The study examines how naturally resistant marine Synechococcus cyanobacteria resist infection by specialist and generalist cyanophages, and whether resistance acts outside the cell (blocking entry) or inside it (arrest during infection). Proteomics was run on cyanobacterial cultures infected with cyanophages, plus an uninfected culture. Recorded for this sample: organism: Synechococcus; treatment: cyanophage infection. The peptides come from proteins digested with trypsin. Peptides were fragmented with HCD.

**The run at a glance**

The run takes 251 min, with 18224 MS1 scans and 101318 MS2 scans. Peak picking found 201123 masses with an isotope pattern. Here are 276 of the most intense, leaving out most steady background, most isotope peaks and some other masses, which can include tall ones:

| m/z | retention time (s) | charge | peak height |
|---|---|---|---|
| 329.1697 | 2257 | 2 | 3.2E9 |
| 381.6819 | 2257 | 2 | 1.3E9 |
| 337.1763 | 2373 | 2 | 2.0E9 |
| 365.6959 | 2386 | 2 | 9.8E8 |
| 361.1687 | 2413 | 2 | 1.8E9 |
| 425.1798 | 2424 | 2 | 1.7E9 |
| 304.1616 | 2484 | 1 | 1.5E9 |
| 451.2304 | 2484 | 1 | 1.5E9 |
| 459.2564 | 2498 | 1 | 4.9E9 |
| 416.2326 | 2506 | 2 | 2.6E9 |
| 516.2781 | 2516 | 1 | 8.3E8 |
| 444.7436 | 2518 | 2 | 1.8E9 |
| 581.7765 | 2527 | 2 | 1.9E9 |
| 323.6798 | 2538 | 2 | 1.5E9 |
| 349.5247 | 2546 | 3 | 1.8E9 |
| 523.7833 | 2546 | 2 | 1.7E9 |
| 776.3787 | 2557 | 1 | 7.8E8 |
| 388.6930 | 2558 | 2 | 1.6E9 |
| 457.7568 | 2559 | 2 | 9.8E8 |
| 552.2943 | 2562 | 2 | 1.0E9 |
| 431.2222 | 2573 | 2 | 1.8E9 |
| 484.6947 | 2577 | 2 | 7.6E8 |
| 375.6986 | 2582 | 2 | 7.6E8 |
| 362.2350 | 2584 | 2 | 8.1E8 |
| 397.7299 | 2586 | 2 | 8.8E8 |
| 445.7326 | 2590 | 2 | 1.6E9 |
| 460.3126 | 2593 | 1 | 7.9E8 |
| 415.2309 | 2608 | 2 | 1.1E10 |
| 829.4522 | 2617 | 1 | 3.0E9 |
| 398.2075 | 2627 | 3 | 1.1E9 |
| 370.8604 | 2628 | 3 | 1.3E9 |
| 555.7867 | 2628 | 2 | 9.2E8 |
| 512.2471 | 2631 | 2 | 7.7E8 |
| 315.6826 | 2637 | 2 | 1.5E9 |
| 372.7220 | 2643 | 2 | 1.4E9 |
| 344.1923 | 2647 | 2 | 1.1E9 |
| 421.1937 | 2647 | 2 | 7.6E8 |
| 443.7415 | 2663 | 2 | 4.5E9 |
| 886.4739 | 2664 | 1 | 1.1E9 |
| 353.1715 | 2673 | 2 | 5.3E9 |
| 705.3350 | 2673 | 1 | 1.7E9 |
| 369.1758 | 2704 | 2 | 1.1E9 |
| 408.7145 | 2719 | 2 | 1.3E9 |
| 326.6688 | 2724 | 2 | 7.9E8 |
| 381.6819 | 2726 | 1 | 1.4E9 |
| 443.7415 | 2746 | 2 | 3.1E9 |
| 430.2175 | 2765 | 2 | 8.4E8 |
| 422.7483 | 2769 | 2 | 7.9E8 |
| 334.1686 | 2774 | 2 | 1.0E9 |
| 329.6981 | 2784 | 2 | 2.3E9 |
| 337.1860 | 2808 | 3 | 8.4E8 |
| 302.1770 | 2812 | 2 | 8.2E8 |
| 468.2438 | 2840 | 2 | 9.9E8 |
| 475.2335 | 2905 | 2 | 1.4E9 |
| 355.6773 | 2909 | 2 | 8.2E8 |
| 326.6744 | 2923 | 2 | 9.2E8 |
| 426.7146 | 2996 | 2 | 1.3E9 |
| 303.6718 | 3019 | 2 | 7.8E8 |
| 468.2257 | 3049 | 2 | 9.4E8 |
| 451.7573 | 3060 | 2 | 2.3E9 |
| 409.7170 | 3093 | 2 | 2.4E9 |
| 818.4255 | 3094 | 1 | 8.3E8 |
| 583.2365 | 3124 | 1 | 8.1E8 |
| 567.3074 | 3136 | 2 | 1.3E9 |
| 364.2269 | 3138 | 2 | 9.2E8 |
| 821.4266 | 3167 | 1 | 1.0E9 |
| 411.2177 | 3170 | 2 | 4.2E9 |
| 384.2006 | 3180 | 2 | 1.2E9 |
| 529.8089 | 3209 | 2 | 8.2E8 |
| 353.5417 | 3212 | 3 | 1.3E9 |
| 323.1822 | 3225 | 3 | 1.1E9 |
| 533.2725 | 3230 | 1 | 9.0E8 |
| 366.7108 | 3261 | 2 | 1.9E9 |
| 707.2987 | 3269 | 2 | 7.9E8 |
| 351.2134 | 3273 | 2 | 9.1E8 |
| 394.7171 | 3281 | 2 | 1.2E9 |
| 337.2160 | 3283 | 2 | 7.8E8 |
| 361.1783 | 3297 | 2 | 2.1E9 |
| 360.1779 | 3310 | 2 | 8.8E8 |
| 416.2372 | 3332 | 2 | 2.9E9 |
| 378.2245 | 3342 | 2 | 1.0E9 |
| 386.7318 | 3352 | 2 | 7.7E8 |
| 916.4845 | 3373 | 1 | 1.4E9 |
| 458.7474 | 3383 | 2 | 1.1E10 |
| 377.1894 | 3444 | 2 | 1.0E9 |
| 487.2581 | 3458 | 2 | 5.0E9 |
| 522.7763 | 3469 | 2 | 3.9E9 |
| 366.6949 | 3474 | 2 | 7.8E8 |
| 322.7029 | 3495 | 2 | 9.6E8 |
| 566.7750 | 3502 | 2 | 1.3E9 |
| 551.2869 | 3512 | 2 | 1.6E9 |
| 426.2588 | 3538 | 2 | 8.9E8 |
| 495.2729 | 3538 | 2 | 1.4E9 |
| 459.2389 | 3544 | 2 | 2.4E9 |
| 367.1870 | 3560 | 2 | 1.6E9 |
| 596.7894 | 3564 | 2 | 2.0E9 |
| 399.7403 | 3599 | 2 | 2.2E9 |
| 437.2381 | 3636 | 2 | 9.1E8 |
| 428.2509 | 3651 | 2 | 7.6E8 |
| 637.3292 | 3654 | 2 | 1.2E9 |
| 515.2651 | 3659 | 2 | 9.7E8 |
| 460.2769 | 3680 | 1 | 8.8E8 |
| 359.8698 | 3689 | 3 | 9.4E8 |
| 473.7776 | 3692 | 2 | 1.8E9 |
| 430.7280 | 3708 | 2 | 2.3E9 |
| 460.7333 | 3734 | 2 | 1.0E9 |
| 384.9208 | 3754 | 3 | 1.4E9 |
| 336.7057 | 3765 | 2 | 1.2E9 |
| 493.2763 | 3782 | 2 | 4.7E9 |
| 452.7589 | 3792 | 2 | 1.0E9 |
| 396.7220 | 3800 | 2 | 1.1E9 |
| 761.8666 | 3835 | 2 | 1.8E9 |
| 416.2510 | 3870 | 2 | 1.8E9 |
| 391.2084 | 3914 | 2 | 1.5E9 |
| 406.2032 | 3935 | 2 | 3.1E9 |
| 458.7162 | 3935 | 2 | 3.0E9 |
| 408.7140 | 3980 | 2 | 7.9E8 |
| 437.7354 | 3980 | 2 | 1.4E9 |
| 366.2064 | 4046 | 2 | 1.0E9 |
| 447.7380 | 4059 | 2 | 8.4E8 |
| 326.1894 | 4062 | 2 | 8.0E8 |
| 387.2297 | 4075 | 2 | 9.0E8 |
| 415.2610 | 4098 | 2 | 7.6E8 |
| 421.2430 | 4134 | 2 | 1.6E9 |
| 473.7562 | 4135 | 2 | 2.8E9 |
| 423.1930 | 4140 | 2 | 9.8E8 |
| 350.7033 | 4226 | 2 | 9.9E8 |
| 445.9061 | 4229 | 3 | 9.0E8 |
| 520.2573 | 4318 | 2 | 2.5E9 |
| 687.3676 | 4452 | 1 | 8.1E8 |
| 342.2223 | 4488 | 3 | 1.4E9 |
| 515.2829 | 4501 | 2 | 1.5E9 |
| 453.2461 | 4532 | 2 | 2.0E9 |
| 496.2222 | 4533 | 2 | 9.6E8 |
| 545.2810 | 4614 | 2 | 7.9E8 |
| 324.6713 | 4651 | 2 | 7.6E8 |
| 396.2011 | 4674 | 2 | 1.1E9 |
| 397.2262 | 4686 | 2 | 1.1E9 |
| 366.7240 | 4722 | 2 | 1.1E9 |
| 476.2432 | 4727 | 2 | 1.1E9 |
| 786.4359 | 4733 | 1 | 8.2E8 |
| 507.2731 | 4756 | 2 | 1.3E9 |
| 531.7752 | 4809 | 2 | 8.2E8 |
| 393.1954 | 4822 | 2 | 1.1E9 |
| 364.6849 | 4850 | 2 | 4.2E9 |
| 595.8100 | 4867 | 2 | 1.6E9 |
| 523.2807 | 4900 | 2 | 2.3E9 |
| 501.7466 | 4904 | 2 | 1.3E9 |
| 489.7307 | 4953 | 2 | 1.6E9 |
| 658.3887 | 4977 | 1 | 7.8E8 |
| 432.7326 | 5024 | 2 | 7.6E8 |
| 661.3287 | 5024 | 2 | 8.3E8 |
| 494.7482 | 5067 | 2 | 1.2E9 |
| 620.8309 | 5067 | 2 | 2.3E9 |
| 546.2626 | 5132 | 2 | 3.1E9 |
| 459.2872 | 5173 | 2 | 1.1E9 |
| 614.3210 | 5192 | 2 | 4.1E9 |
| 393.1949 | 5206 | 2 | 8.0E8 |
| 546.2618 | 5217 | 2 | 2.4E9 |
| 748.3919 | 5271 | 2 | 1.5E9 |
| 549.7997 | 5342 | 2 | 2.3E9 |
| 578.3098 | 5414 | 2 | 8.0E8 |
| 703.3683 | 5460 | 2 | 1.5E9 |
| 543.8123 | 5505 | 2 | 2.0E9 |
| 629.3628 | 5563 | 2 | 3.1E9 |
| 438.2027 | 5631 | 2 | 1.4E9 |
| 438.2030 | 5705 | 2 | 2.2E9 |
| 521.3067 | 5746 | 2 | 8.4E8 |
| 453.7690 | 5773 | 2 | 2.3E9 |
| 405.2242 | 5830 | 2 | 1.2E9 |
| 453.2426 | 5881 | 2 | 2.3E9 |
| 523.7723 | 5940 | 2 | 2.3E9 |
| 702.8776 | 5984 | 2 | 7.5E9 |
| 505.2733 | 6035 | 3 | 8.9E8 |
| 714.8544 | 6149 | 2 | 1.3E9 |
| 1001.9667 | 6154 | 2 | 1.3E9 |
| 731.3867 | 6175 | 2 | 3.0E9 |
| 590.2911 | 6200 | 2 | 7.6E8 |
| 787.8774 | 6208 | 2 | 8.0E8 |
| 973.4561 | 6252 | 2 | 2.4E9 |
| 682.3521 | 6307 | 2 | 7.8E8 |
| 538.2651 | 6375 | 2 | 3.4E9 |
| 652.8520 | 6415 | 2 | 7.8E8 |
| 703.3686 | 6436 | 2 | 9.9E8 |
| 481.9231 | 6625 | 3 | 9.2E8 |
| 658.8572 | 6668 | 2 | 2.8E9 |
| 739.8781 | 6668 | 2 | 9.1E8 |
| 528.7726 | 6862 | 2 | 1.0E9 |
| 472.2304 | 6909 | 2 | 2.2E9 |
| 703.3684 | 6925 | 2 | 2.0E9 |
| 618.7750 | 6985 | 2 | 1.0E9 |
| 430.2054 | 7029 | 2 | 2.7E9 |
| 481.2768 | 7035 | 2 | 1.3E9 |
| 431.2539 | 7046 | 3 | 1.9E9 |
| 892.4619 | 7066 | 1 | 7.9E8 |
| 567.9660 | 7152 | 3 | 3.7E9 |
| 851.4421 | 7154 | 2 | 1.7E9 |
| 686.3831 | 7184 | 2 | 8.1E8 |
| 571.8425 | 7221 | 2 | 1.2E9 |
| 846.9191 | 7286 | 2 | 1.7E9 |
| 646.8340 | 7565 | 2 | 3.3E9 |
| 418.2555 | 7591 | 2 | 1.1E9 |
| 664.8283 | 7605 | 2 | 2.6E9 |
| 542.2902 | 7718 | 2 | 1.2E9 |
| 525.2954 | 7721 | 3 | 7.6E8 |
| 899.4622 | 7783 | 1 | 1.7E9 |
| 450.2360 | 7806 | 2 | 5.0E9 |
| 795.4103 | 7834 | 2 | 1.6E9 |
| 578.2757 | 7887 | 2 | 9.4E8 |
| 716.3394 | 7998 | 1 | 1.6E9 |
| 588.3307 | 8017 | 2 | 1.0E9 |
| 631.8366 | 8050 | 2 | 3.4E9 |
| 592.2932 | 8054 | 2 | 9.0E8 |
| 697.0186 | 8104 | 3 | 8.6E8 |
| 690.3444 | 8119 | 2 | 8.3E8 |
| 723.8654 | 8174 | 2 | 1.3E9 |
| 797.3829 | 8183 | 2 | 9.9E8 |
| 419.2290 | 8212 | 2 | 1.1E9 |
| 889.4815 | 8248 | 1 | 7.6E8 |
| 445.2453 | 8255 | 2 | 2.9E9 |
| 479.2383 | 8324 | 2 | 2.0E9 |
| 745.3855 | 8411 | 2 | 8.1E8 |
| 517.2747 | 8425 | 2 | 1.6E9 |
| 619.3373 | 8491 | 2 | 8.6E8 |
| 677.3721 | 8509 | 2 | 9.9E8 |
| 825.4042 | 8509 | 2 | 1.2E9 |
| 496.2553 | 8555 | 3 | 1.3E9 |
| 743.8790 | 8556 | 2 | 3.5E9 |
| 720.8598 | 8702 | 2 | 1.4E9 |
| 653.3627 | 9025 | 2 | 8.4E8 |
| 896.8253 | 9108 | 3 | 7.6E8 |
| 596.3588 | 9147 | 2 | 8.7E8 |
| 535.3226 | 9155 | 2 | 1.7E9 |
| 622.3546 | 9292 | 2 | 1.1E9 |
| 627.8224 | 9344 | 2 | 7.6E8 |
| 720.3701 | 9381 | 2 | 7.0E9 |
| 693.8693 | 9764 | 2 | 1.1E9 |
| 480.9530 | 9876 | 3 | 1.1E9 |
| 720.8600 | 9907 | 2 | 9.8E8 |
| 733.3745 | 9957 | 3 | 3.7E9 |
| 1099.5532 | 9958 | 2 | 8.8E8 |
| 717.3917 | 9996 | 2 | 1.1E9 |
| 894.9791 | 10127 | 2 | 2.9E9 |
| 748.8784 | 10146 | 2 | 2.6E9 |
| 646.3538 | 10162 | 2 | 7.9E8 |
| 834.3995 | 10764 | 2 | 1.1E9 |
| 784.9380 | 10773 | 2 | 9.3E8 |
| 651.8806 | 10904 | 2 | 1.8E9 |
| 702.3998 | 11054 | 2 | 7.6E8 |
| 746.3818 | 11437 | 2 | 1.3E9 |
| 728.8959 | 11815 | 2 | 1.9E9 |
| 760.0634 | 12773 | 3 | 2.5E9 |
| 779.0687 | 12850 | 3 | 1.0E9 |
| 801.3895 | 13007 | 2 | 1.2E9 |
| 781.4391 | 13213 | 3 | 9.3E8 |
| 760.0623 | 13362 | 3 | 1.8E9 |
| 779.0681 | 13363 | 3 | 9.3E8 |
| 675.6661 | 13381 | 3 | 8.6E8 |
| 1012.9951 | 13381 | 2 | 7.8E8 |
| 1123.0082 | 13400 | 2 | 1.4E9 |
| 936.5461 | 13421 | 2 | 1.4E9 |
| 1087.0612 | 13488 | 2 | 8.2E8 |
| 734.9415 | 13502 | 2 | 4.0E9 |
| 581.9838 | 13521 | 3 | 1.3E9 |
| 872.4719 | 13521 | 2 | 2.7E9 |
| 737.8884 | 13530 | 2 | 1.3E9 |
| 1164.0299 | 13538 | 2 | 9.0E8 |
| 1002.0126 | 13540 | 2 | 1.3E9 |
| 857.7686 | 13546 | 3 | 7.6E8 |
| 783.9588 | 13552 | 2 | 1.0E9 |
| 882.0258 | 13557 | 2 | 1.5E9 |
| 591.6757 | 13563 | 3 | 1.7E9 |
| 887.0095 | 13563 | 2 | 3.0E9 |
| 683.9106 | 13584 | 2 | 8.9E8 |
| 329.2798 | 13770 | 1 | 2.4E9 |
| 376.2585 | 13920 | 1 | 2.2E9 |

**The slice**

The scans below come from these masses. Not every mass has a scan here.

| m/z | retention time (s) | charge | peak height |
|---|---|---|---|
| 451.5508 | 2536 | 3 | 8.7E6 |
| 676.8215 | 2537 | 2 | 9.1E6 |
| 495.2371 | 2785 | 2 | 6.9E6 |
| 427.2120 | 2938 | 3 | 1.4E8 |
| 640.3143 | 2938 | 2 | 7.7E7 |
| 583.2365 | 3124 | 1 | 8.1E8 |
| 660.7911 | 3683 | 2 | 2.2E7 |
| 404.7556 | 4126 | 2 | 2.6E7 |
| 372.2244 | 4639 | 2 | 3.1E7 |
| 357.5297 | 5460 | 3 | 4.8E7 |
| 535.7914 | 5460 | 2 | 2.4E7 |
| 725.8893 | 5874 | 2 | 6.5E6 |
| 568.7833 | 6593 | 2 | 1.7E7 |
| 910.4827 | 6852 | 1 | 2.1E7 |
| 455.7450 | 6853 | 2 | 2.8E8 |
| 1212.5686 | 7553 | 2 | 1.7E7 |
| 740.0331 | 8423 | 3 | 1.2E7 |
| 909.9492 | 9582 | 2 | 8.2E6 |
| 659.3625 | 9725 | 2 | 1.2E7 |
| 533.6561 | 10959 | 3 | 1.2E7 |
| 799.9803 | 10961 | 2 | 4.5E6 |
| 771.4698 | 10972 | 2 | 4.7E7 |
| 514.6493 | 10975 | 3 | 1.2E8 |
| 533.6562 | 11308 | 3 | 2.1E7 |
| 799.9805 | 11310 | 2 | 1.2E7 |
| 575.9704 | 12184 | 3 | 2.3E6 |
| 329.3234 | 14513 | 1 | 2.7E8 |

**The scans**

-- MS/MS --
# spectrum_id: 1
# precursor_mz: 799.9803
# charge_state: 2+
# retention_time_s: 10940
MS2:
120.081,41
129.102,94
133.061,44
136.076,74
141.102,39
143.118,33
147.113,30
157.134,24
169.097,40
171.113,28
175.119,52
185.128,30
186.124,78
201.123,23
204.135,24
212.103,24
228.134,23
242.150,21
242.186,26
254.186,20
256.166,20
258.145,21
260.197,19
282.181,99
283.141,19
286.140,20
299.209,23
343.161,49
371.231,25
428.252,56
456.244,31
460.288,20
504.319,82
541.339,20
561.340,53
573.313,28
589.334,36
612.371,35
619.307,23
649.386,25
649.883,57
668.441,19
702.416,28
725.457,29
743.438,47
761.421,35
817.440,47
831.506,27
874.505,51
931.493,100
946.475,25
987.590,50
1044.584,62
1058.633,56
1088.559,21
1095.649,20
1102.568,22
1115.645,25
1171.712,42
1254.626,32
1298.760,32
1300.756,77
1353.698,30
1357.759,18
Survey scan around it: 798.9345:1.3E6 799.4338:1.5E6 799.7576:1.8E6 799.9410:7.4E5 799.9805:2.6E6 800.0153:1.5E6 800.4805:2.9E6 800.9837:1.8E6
Top candidate: [+57.0215]-LKELALLEQPFIK (tentative); else LK[+57.0215]ELALLEQPFIK (doubtful)
These differ only in where the modification sits.
What each peak is under the best match: imm F at 120.081, y1-H2O at 129.102, a1 at 143.118, y1 at 147.113, b1 at 171.113, y2-H2O at 242.186, y2 at 260.197, b2-NH3 at 282.181, b2 at 299.209, int KEL at 371.231, b3 at 428.252, y4 at 504.319, b4 at 541.339, b5 at 612.371, b6 at 725.457, y6 at 761.421, y7 at 874.505, y8 at 987.590, y9 at 1058.633, b9 at 1095.649, y10 at 1171.712, y11 at 1300.756

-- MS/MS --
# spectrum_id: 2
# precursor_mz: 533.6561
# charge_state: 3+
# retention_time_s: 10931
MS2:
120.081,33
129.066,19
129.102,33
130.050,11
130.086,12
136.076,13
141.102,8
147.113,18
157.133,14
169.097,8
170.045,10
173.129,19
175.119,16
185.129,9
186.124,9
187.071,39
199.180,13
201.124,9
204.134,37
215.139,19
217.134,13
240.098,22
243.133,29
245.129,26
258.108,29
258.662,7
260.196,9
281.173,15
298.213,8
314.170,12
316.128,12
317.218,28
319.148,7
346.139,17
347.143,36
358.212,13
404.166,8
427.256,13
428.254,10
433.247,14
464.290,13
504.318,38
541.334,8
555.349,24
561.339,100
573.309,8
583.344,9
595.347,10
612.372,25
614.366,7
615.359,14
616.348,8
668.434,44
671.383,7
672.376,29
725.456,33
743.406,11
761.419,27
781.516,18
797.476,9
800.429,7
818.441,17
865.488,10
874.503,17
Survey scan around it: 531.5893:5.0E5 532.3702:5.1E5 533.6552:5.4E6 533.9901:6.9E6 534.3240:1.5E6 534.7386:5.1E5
Top candidate: [+57.0215]-LKELALLEQPFIK (tentative); else LK[+57.0215]ELALLEQPFIK (doubtful)
These differ only in where the modification sits.
What each peak is under the best match: imm F at 120.081, y1-H2O at 129.102, y1-NH3 at 130.086, b2-H2O 2+ at 141.102, y1 at 147.113, y3 2+ at 204.134, y2 at 260.196, int LAL at 298.213, int ELA at 314.170, int PFI at 358.212, int ELAL at 427.256, b3 at 428.254, y4 at 504.318, b4 at 541.334, b5-NH3 at 595.347, b5 at 612.372, b6 at 725.456, y6-H2O at 743.406, y6 at 761.419, y7 at 874.503

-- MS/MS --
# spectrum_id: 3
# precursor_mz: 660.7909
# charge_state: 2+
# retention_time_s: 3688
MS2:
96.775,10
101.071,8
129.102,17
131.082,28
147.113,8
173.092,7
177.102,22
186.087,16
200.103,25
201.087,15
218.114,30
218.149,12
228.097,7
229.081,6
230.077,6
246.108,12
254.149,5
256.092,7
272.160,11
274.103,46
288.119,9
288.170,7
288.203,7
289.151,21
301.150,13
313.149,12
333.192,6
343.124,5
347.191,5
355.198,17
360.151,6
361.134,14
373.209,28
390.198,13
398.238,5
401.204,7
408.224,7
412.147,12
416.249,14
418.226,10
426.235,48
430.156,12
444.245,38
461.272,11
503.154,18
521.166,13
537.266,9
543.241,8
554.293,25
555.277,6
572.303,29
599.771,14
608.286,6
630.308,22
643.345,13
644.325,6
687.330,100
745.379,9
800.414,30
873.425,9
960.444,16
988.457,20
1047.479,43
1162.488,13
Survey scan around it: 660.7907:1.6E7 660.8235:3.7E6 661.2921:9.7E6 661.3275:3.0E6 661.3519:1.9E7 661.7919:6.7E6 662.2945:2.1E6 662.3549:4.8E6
Top candidate: [+57.0215]-TDSC[+57.0215]IGPDAEAK (leaning); else TD[+57.0215]SC[+57.0215]IGPDAEAK (doubtful)
These differ only in where the modification sits.
What each peak is under the best match: y1-H2O at 129.102, a1 at 131.082, y1 at 147.113, y2 at 218.149, a2 at 246.108, b2-H2O at 256.092, b2 at 274.103, b3-H2O at 343.124, y3 at 347.191, b3 at 361.134, y4-NH3 at 401.204, y4 at 418.226, b4-H2O at 503.154, b4 at 521.166, y6 at 630.308, y7 at 687.330, y8 at 800.414, y9 at 960.444, y10 at 1047.479, y11 at 1162.488

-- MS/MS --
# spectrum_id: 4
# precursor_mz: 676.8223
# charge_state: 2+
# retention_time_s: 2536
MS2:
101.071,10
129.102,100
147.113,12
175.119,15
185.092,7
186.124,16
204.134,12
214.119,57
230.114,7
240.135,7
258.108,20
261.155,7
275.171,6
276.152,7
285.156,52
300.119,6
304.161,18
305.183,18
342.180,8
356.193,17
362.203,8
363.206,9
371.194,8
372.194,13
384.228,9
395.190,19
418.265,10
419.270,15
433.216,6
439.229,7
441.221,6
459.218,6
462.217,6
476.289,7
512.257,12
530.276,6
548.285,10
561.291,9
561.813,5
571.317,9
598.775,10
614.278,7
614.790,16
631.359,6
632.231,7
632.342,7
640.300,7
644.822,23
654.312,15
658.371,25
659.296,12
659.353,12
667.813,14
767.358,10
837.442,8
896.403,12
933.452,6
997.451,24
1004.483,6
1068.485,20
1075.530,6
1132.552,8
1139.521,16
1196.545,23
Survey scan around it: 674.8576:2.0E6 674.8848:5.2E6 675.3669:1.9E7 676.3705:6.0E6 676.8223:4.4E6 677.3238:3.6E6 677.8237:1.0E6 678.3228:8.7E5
Top candidate: [+57.0215]-VGAATETEM[+15.9949]KDK (fairly confident)
What each peak is: a1 at 129.102, y1 at 147.113, a2 at 186.124, b2 at 214.119, b3 at 285.156, b4 at 356.193, b5-H2O at 439.229, y11 2+ at 598.775, parent-CH4SO 2+ at 644.822, parent-H2O 2+ at 667.813, y6 at 767.358, y7 at 896.403, y8-CH4SO at 933.452, y8 at 997.451, y9-CH4SO at 1004.483, y9 at 1068.485, y10-CH4SO at 1075.530, y11-CH4SO at 1132.552, y10 at 1139.521, y11 at 1196.545

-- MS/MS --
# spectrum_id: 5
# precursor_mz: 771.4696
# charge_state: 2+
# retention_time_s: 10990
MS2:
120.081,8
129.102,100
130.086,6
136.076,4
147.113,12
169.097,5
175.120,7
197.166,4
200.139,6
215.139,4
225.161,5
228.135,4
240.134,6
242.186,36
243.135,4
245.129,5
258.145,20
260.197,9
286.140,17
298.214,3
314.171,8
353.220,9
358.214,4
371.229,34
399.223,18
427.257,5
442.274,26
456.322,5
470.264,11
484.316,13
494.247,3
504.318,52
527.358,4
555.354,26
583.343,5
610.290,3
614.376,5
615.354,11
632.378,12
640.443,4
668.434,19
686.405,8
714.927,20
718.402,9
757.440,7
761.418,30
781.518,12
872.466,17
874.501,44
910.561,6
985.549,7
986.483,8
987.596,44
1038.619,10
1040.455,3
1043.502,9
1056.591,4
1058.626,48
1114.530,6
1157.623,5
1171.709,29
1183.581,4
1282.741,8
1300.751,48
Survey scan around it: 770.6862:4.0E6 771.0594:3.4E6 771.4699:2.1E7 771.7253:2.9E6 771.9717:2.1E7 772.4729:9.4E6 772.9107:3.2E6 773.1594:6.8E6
Top candidate: LKELALLEQPFIK (confident)
What each peak is: imm F at 120.081, y1-H2O at 129.102, y1-NH3 at 130.086, y1 at 147.113, int EL-CO at 215.139, b2-NH3 at 225.161, int KE-H2O at 240.134, b2 at 242.186, int EL at 243.135, int PF at 245.129, int KE at 258.145, y2 at 260.197, int LAL at 298.214, int ELA at 314.171, b3-H2O at 353.220, int PFI at 358.214, b3 at 371.229, int ELAL at 427.257, a4 at 456.322, b4 at 484.316, y4 at 504.318, a5 at 527.358, b5 at 555.354, y5-NH3 at 615.354, y5 at 632.378, a6 at 640.443, b6 at 668.434, y12 2+ at 714.927, y6 at 761.418, b7 at 781.518, y7 at 874.501, b8 at 910.561, y8 at 987.596, b9 at 1038.619, y9 at 1058.626, y10 at 1171.709, b11 at 1282.741, y11 at 1300.751

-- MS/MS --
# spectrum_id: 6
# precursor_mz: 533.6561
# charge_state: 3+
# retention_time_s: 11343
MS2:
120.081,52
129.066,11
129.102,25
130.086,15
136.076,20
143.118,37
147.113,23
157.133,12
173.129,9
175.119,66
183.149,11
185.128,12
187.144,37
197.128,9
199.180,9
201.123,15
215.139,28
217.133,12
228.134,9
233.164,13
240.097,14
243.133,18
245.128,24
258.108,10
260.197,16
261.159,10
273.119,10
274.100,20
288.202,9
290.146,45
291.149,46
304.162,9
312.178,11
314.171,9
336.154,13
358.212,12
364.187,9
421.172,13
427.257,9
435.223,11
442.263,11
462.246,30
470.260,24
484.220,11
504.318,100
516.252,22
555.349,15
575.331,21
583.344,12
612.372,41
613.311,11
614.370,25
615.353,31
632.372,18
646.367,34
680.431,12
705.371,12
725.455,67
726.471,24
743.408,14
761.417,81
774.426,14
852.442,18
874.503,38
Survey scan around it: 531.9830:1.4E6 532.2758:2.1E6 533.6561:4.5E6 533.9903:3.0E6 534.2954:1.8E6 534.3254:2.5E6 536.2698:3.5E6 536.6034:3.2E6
Top candidate: [+57.0215]-LKELALLEQPFIK (tentative); else LK[+57.0215]ELALLEQPFIK (doubtful); else LKE[+57.0215]LALLEQPFIK (doubtful)
These differ only in where the modification sits.
What each peak is under the best match: imm F at 120.081, y1-H2O at 129.102, y1-NH3 at 130.086, a1 at 143.118, y1 at 147.113, y2 at 260.197, int ELA at 314.171, int PFI at 358.212, int ELAL at 427.257, int KELA at 442.263, y4 at 504.318, b5 at 612.372, y5-NH3 at 615.353, y5 at 632.372, b6 at 725.455, y6-H2O at 743.408, y6 at 761.417, y7 at 874.503

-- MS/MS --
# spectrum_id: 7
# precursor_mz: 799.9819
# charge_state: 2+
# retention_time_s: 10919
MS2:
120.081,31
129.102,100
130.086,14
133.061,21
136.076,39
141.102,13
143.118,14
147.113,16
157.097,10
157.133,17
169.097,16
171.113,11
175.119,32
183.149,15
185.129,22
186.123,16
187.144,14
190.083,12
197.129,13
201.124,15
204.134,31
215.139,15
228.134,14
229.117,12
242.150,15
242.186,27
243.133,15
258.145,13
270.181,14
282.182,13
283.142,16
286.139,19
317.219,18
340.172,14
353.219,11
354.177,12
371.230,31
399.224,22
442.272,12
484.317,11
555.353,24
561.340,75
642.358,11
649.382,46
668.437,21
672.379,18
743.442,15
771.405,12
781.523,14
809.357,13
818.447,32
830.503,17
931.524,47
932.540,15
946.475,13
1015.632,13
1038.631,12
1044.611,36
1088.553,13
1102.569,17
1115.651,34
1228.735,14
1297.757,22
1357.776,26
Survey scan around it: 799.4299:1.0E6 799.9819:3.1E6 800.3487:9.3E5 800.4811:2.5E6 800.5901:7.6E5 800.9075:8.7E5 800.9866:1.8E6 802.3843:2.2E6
Top candidate: not identified

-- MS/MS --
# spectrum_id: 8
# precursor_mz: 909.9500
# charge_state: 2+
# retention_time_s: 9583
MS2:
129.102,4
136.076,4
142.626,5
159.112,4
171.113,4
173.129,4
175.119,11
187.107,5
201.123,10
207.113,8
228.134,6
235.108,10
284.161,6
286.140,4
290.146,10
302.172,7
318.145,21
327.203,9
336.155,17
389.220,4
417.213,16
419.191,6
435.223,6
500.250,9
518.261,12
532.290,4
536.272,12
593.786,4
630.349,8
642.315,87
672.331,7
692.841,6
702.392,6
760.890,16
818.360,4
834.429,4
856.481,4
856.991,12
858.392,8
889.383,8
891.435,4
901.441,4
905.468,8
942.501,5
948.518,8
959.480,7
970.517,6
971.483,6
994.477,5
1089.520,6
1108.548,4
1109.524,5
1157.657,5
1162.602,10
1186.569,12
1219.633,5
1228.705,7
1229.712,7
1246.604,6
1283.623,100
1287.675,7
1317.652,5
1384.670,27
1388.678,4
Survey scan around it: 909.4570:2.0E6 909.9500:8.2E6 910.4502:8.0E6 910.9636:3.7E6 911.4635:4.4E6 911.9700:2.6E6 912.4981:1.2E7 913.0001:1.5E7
Top candidate: none found

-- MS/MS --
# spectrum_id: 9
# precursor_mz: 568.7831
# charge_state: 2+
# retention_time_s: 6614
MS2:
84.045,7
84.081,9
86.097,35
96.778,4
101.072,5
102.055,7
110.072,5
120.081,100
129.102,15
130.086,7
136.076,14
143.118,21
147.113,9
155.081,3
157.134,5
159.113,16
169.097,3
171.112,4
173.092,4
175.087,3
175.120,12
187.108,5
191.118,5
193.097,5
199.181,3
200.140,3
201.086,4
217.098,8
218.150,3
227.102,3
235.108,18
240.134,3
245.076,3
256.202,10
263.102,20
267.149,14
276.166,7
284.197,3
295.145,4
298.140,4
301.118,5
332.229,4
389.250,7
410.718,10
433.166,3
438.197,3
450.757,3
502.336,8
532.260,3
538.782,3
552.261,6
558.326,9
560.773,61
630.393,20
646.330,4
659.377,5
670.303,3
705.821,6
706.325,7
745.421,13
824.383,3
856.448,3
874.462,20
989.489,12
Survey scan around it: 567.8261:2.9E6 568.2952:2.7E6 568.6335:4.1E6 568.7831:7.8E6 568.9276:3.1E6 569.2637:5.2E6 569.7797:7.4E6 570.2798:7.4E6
Top candidate: FDEDGALISR[+14.0157] (tentative)
What each peak is: imm E-H2O at 84.045, imm L/I at 86.097, imm E at 102.055, imm F at 120.081, a2 at 235.108, int DE at 245.076, b2 at 263.102, y2 at 276.166, y3 at 389.250, y4 at 502.336, y6 at 630.393, y7 at 745.421, y8-H2O at 856.448, y8 at 874.462, y9 at 989.489

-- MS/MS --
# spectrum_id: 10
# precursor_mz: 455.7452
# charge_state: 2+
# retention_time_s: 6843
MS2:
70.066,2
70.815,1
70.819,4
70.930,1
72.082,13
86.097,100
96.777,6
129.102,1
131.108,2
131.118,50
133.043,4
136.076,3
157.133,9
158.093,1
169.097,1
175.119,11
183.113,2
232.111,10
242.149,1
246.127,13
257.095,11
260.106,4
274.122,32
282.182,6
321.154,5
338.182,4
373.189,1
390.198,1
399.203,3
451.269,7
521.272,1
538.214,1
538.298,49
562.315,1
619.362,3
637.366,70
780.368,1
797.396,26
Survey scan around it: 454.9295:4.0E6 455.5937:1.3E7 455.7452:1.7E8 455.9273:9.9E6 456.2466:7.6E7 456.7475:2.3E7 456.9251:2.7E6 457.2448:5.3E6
Top candidate: LC[+57.0215]VSLYR (confident)
What each peak is: imm V at 72.082, imm L/I at 86.097, imm C(cam) at 133.043, imm Y at 136.076, y1-NH3 at 158.093, y1 at 175.119, int C[+57.0215]V-CO at 232.111, a2 at 246.127, int C[+57.0215]V at 260.106, b2 at 274.122, y2-NH3 at 321.154, y2 at 338.182, b3 at 373.189, y6-H2O 2+ at 390.198, y6 2+ at 399.203, y3 at 451.269, y4-NH3 at 521.272, y4 at 538.298, y5-H2O at 619.362, y5 at 637.366, y6-NH3 at 780.368, y6 at 797.396

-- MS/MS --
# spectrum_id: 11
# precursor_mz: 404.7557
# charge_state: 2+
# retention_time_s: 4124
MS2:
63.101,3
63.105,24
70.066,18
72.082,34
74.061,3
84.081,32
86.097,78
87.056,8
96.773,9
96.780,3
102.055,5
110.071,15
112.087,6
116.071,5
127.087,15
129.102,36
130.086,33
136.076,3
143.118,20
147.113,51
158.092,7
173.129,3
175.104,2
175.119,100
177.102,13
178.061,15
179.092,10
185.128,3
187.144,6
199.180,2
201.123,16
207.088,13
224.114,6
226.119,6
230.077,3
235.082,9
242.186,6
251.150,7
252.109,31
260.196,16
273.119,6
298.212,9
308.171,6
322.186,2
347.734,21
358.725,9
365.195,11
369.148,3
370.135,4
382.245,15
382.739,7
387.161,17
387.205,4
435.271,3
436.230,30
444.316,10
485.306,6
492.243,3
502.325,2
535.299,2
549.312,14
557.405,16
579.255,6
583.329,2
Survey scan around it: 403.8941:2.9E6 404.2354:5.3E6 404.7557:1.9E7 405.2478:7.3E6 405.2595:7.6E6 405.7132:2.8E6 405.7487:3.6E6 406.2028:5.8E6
Top candidate: [+57.0215]-GHLAILK (fairly confident)
What each peak is: imm K-NH3 at 84.081, imm L/I at 86.097, a1 at 87.056, imm H at 110.071, y1-H2O at 129.102, y1-NH3 at 130.086, y1 at 147.113, a2 at 224.114, y2-H2O at 242.186, b2 at 252.109, y2 at 260.196, int LAI at 298.212, int HLA at 322.186, y6 2+ at 347.734, b3 at 365.195, int HLAI at 435.271, b4 at 436.230, y4 at 444.316, b5 at 549.312, y5 at 557.405

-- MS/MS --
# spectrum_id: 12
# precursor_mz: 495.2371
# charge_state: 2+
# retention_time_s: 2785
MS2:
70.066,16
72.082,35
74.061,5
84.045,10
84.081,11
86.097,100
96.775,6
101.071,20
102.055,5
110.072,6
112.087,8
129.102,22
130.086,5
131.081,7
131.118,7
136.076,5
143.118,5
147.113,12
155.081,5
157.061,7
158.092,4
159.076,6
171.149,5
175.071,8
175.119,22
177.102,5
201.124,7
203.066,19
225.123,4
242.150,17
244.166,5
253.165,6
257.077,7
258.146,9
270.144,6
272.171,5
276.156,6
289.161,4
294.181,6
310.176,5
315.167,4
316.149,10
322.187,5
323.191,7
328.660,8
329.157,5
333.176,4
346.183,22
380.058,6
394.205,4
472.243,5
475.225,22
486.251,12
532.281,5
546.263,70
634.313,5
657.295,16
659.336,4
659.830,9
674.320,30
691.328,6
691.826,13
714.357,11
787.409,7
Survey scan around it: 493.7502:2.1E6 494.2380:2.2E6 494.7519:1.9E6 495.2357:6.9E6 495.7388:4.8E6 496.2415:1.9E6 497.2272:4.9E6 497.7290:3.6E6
Top candidate: SN[+0.9840]LQAEGNR (confident)
What each peak is: imm E-H2O at 84.045, imm L/I at 86.097, imm Q at 101.071, imm E at 102.055, imm R-NH3 at 112.087, y1-NH3 at 158.092, a2 at 175.071, y1 at 175.119, b2 at 203.066, int LQ at 242.150, y2 at 289.161, b3 at 316.149, y6-H2O 2+ at 328.660, y3-NH3 at 329.157, y3 at 346.183, y7 2+ at 394.205, y4 at 475.225, y5 at 546.263, y6-NH3 at 657.295, y6 at 674.320, y7 at 787.409

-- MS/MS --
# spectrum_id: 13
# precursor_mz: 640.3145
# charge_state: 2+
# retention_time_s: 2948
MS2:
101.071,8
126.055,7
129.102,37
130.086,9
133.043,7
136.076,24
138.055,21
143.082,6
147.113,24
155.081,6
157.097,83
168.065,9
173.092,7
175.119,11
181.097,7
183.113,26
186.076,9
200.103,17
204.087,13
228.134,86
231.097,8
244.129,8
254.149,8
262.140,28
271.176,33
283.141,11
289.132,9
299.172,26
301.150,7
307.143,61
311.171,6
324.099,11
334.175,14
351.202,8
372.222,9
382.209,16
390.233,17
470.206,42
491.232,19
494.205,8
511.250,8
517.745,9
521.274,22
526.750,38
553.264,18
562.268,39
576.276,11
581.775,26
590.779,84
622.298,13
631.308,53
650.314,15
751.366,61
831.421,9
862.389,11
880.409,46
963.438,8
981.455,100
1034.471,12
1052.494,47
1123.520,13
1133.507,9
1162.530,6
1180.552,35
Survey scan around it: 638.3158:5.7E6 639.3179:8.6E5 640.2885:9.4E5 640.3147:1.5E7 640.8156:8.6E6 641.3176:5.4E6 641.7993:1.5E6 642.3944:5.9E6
Compared with scan 4, this peptide measures about 73.02 Da lighter. The peaks in common include that scan's y1. Moved by the same mass, divided by the ion's charge: scan 4's y11 to 1123.520 (y10 here), y11 2+ to 562.268 (y10 2+ here).
Top candidate: VGAATETEMKDK (confident)
What each peak is: a2 at 129.102, y1-NH3 at 130.086, int AA at 143.082, y1 at 147.113, int AT-H2O at 155.081, b2 at 157.097, int AT at 173.092, int GAA at 200.103, b3 at 228.134, int TE at 231.097, y2-H2O at 244.129, y2 at 262.140, a4 at 271.176, b4 at 299.172, int GAAT at 301.150, y3-H2O at 372.222, b5-H2O at 382.209, y3 at 390.233, y8 2+ at 491.232, b6-H2O at 511.250, y9-H2O 2+ at 517.745, y4 at 521.274, y9 2+ at 526.750, y10-H2O 2+ at 553.264, y10 2+ at 562.268, y11-H2O 2+ at 581.775, y11 2+ at 590.779, parent-H2O 2+ at 631.308, y5 at 650.314, y6 at 751.366, y7 at 880.409, y8-H2O at 963.438, y8 at 981.455, y9 at 1052.494, y10 at 1123.520, b11 at 1133.507, y11-H2O at 1162.530, y11 at 1180.552

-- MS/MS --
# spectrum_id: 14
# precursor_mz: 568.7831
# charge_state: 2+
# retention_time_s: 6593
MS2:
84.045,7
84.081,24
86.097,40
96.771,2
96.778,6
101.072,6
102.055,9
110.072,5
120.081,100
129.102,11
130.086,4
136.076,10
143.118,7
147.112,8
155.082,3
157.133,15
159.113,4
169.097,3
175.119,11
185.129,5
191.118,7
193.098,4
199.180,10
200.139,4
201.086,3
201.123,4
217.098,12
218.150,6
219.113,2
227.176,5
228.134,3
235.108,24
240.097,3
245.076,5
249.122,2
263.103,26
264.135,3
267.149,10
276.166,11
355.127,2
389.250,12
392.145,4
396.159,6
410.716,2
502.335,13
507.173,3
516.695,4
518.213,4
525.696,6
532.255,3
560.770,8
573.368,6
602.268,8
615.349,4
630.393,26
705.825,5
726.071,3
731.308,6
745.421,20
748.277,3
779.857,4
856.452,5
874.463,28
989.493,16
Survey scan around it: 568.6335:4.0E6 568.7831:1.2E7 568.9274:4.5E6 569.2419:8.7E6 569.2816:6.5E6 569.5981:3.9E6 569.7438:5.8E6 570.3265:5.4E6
Top candidate: FDEDGALISR[+14.0157] (tentative)
What each peak is: imm E-H2O at 84.045, imm L/I at 86.097, imm E at 102.055, imm F at 120.081, int AL-CO at 157.133, int AL at 185.129, int LI-CO at 199.180, int IS at 201.123, int LI at 227.176, a2 at 235.108, int DE at 245.076, b2 at 263.103, y2 at 276.166, y3 at 389.250, b3 at 392.145, y4 at 502.335, b4 at 507.173, y5 at 573.368, y6 at 630.393, y7 at 745.421, y8-H2O at 856.452, y8 at 874.463, y9 at 989.493

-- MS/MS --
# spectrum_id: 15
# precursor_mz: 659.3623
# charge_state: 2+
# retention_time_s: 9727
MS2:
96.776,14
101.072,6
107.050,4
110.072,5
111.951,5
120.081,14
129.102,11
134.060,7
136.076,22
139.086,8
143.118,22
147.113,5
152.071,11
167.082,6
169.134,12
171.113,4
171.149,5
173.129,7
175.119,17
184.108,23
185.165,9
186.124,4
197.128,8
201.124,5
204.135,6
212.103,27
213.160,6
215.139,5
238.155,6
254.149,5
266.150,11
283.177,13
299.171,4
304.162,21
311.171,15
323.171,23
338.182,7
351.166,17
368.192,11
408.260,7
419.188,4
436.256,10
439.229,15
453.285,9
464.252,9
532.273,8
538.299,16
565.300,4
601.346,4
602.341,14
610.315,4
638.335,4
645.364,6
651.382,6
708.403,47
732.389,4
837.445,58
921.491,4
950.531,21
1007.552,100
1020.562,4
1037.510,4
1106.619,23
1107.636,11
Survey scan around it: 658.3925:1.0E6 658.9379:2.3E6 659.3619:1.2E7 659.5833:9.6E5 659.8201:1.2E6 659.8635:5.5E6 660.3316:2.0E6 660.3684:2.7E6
Top candidate: [+57.0215]-GPVGLEGLVTYR (fairly confident)
What each peak is: imm Y at 136.076, int GL-CO at 143.118, int PV-CO at 169.134, int GL at 171.113, int VT-CO at 173.129, y1 at 175.119, a2 at 184.108, int LV-CO at 185.165, int PV at 197.128, int VT at 201.124, b2 at 212.103, int LV at 213.160, int PVG at 254.149, a3 at 283.177, b3 at 311.171, y2 at 338.182, b4 at 368.192, y3 at 439.229, y4 at 538.299, y11 2+ at 602.341, b6 at 610.315, y5 at 651.382, y6 at 708.403, y7 at 837.445, y8 at 950.531, y9 at 1007.552, y10 at 1106.619

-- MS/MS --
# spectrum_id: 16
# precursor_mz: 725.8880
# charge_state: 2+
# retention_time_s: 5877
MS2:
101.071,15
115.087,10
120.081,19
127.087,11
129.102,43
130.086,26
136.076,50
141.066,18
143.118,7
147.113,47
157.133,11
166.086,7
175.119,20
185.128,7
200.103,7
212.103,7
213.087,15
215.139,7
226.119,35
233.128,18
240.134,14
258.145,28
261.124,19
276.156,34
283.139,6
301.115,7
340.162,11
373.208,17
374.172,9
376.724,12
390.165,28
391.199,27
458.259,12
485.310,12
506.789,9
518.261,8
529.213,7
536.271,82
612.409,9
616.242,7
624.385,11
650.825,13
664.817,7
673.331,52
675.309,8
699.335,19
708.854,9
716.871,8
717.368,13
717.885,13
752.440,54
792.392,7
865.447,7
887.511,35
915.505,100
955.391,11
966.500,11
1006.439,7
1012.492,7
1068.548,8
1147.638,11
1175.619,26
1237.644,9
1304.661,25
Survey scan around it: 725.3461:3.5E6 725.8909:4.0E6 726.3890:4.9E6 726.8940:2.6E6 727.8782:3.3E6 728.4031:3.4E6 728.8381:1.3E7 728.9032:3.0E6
Top candidate: [+57.0215]-RPITVQYPYEK (leaning)
What each peak is: imm Q at 101.071, y1-H2O at 129.102, y1-NH3 at 130.086, imm Y at 136.076, y1 at 147.113, int IT at 215.139, int YP-CO at 233.128, y2-H2O at 258.145, int YP at 261.124, y2 at 276.156, b6 2+ at 376.724, int PYE at 390.165, int VQY at 391.199, b7 2+ at 458.259, y4-H2O at 518.261, y4 at 536.271, b5 at 624.385, y5 at 699.335, parent-NH3 2+ at 717.368, b6 at 752.440, a7 at 887.511, b7 at 915.505, b9 at 1175.619, y10 at 1237.644, b10 at 1304.661

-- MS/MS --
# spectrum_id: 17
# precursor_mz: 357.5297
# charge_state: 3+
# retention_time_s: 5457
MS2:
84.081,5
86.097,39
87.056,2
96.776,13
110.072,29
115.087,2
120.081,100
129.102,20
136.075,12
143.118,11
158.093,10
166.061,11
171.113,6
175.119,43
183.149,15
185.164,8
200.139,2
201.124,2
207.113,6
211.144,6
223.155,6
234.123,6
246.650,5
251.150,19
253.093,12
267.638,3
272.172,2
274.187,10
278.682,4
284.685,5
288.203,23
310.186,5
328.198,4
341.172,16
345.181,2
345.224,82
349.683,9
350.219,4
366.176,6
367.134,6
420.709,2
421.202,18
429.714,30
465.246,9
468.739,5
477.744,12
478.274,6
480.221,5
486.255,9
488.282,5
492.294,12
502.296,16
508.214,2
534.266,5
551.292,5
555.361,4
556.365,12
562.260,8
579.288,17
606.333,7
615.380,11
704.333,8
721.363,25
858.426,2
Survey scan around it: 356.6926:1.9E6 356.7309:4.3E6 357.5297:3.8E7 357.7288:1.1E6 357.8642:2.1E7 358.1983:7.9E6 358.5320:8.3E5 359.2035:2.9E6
Top candidate: HLVNDFGLR (fairly confident)
What each peak is: imm L/I at 86.097, imm N at 87.056, imm H at 110.072, imm F at 120.081, int GL-CO at 143.118, y1-NH3 at 158.093, int GL at 171.113, y1 at 175.119, a2 at 223.155, y4 2+ at 246.650, b2 at 251.150, y2 at 288.203, y3-NH3 at 328.198, y3 at 345.224, b3 at 350.219, y4 at 492.294, a5 at 551.292, b5-NH3 at 562.260, b5 at 579.288, y6-NH3 at 704.333, y6 at 721.363

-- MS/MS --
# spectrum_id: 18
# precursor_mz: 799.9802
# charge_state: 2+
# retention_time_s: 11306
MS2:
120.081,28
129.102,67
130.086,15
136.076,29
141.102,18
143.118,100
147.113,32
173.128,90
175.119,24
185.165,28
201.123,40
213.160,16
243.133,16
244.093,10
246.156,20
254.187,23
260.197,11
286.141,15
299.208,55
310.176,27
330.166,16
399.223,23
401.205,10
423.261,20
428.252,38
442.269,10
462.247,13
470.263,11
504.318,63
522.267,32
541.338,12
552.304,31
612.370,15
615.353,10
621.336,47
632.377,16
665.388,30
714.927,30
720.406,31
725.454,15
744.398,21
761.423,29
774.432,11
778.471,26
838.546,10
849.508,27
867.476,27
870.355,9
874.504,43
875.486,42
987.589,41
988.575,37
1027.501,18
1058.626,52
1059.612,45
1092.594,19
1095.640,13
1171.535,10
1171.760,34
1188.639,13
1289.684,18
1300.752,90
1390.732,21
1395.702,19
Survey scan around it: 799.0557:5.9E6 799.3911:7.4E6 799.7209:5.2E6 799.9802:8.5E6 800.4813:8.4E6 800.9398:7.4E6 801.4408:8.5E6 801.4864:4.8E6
Compared with scan 5, this peptide measures about 57.02 Da heavier. Shared peaks include that scan's y4, y5, y6, y7, y8, y9, y11 and y12 2+. Moved by the same mass: scan 5's b2 to 299.208, b3 to 428.252, b4 to 541.338, b5 to 612.370, b6 to 725.454.
Top candidate: [+57.0215]-LKELALLEQPFIK (fairly confident)
What each peak is: imm F at 120.081, y1-H2O at 129.102, y1-NH3 at 130.086, a1 at 143.118, y1 at 147.113, int EL at 243.133, y2 at 260.197, b2 at 299.208, b3 at 428.252, int KELA at 442.269, y4 at 504.318, b4 at 541.338, b5 at 612.370, y5-NH3 at 615.353, y5 at 632.377, y12 2+ at 714.927, b6 at 725.454, y6-NH3 at 744.398, y6 at 761.423, b7 at 838.546, y7 at 874.504, y8 at 987.589, y9 at 1058.626, b9 at 1095.640, y11 at 1300.752

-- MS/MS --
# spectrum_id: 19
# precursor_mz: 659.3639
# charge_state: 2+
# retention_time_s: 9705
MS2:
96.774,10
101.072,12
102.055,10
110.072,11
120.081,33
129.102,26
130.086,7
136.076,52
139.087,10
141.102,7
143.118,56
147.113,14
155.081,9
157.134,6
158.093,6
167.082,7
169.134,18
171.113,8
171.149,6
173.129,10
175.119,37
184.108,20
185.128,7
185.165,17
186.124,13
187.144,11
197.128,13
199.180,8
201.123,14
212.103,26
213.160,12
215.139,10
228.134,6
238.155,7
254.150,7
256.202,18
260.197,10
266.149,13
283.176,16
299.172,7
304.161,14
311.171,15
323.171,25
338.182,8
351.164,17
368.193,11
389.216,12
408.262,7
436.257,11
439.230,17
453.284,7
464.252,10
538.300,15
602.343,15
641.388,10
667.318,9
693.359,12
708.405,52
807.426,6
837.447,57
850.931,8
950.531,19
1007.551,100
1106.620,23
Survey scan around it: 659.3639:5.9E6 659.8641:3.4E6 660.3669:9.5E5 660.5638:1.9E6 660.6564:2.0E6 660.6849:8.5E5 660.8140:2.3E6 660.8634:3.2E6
The same precursor as scan 15 and at about the same time. Recurring here: that scan's y3, y4, y6, y7, y8, y9, y10 and y11 2+.
Top candidate: [+57.0215]-GPVGLEGLVTYR (leaning)
What each peak is: imm E at 102.055, imm Y at 136.076, int GL-CO at 143.118, y1-NH3 at 158.093, int PV-CO at 169.134, int GL at 171.113, int VT-CO at 173.129, y1 at 175.119, a2 at 184.108, int LV-CO at 185.165, int PV at 197.128, int VT at 201.123, b2 at 212.103, int LV at 213.160, int PVG at 254.150, a3 at 283.176, b3 at 311.171, y2 at 338.182, b4 at 368.193, y3 at 439.230, y4 at 538.300, y11 2+ at 602.343, y6 at 708.405, y7 at 837.447, y8 at 950.531, y9 at 1007.551, y10 at 1106.620

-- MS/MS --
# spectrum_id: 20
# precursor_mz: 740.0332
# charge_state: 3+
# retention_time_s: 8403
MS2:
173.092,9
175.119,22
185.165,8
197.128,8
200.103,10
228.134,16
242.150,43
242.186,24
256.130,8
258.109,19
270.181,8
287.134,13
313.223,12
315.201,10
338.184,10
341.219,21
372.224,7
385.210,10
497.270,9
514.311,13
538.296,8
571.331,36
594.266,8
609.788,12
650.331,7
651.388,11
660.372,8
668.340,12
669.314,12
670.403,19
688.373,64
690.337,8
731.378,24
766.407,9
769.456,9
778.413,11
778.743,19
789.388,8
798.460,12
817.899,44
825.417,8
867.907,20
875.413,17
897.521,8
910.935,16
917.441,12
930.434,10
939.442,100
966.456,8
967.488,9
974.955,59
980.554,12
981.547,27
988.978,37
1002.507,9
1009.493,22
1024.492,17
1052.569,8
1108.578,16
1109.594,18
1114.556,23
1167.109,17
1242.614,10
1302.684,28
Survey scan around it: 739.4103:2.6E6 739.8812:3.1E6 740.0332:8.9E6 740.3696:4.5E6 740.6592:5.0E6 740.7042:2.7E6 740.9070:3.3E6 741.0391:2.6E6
Top candidate: AGIVGADGPTHQGQYDISYLR (confident)
What each peak is: y1 at 175.119, int VGA at 228.134, b3 at 242.150, int GPT at 256.130, int GIV at 270.181, a4 at 313.223, b4 at 341.219, y4 at 538.296, y5 at 651.388, y11 2+ at 690.337, y6 at 766.407, y13 2+ at 789.388, y14 2+ at 817.899, y15 2+ at 875.413, y16 2+ at 910.935, y17-H2O 2+ at 930.434, y17 2+ at 939.442, y18 2+ at 988.978, y9 at 1114.556, y10 at 1242.614

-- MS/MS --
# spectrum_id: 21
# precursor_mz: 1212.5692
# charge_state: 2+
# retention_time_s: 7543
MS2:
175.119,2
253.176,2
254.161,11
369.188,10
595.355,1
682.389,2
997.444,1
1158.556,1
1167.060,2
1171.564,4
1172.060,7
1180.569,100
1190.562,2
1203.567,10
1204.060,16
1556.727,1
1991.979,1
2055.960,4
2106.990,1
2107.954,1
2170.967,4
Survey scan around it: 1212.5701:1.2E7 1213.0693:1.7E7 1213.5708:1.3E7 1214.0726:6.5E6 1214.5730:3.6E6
Top candidate: unidentified

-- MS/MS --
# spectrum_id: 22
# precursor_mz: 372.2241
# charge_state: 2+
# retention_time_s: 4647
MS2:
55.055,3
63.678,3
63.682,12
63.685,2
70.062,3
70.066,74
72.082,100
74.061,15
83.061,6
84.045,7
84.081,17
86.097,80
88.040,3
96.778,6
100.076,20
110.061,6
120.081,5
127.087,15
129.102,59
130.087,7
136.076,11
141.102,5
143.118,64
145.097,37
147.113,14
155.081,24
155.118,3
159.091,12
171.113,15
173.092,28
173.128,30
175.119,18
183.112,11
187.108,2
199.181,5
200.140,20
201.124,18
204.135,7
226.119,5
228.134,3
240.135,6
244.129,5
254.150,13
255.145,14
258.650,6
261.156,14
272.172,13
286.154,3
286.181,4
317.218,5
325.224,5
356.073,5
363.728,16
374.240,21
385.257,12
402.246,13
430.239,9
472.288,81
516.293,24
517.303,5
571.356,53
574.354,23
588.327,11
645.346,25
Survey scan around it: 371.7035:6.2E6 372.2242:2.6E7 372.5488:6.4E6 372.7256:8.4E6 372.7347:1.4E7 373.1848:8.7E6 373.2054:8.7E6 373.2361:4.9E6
Top candidate: no reliable match

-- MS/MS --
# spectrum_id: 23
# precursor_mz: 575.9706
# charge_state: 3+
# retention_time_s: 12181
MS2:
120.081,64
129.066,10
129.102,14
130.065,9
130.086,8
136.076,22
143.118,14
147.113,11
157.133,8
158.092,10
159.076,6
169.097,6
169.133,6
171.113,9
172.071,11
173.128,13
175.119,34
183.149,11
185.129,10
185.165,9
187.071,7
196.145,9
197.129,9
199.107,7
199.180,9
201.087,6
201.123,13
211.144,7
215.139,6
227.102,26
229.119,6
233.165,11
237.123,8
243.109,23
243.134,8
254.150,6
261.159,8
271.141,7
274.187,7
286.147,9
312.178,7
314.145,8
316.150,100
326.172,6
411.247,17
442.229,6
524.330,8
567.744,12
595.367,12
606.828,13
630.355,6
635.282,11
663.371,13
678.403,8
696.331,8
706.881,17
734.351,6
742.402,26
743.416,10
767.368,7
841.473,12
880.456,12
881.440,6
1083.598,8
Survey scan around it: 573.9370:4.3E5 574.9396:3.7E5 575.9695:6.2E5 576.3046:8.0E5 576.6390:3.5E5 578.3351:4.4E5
Top candidate: AGNASLEELVM[+15.9949]ALHVR (confident)
What each peak is: b2 at 129.066, y1-NH3 at 158.092, y1 at 175.119, b3 at 243.109, y2 at 274.187, b4 at 314.145, y3 at 411.247, y4 at 524.330, y5 at 595.367, y10 2+ at 606.828, y11 2+ at 663.371, y6-CH4SO at 678.403, y12 2+ at 706.881, y6 at 742.402, y7 at 841.473, y9 at 1083.598

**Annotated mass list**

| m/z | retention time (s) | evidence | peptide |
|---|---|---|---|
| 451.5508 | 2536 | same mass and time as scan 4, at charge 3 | [+57.0215]-VGAATETEM[+15.9949]KDK |
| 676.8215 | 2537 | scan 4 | [+57.0215]-VGAATETEM[+15.9949]KDK |
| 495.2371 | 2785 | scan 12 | SN[+0.9840]LQAEGNR |
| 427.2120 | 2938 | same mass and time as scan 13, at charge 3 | VGAATETEMKDK |
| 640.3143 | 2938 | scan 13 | VGAATETEMKDK |
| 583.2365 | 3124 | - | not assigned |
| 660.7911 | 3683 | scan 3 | [+57.0215]-TDSC[+57.0215]IGPDAEAK (site uncertain) |
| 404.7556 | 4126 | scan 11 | [+57.0215]-GHLAILK |
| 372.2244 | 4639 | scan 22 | not assigned |
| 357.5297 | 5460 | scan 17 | HLVNDFGLR |
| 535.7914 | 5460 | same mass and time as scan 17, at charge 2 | HLVNDFGLR |
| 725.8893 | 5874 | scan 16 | [+57.0215]-RPITVQYPYEK (uncertain) |
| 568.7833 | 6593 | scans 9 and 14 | FDEDGALISR[+14.0157] (uncertain) |
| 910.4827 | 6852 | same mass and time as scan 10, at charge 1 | LC[+57.0215]VSLYR |
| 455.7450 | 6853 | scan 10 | LC[+57.0215]VSLYR |
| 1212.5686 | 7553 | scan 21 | not assigned |
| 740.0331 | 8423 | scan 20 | AGIVGADGPTHQGQYDISYLR |
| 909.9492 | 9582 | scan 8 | not assigned |
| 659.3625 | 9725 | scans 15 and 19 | [+57.0215]-GPVGLEGLVTYR |
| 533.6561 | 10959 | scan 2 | [+57.0215]-LKELALLEQPFIK (uncertain) |
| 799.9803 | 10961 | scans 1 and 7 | [+57.0215]-LKELALLEQPFIK (uncertain) |
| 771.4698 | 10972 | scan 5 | LKELALLEQPFIK |
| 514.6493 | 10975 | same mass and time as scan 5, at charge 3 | LKELALLEQPFIK |
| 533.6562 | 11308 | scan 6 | [+57.0215]-LKELALLEQPFIK (only a guess) |
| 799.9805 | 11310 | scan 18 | [+57.0215]-LKELALLEQPFIK |
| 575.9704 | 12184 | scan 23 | AGNASLEELVM[+15.9949]ALHVR |
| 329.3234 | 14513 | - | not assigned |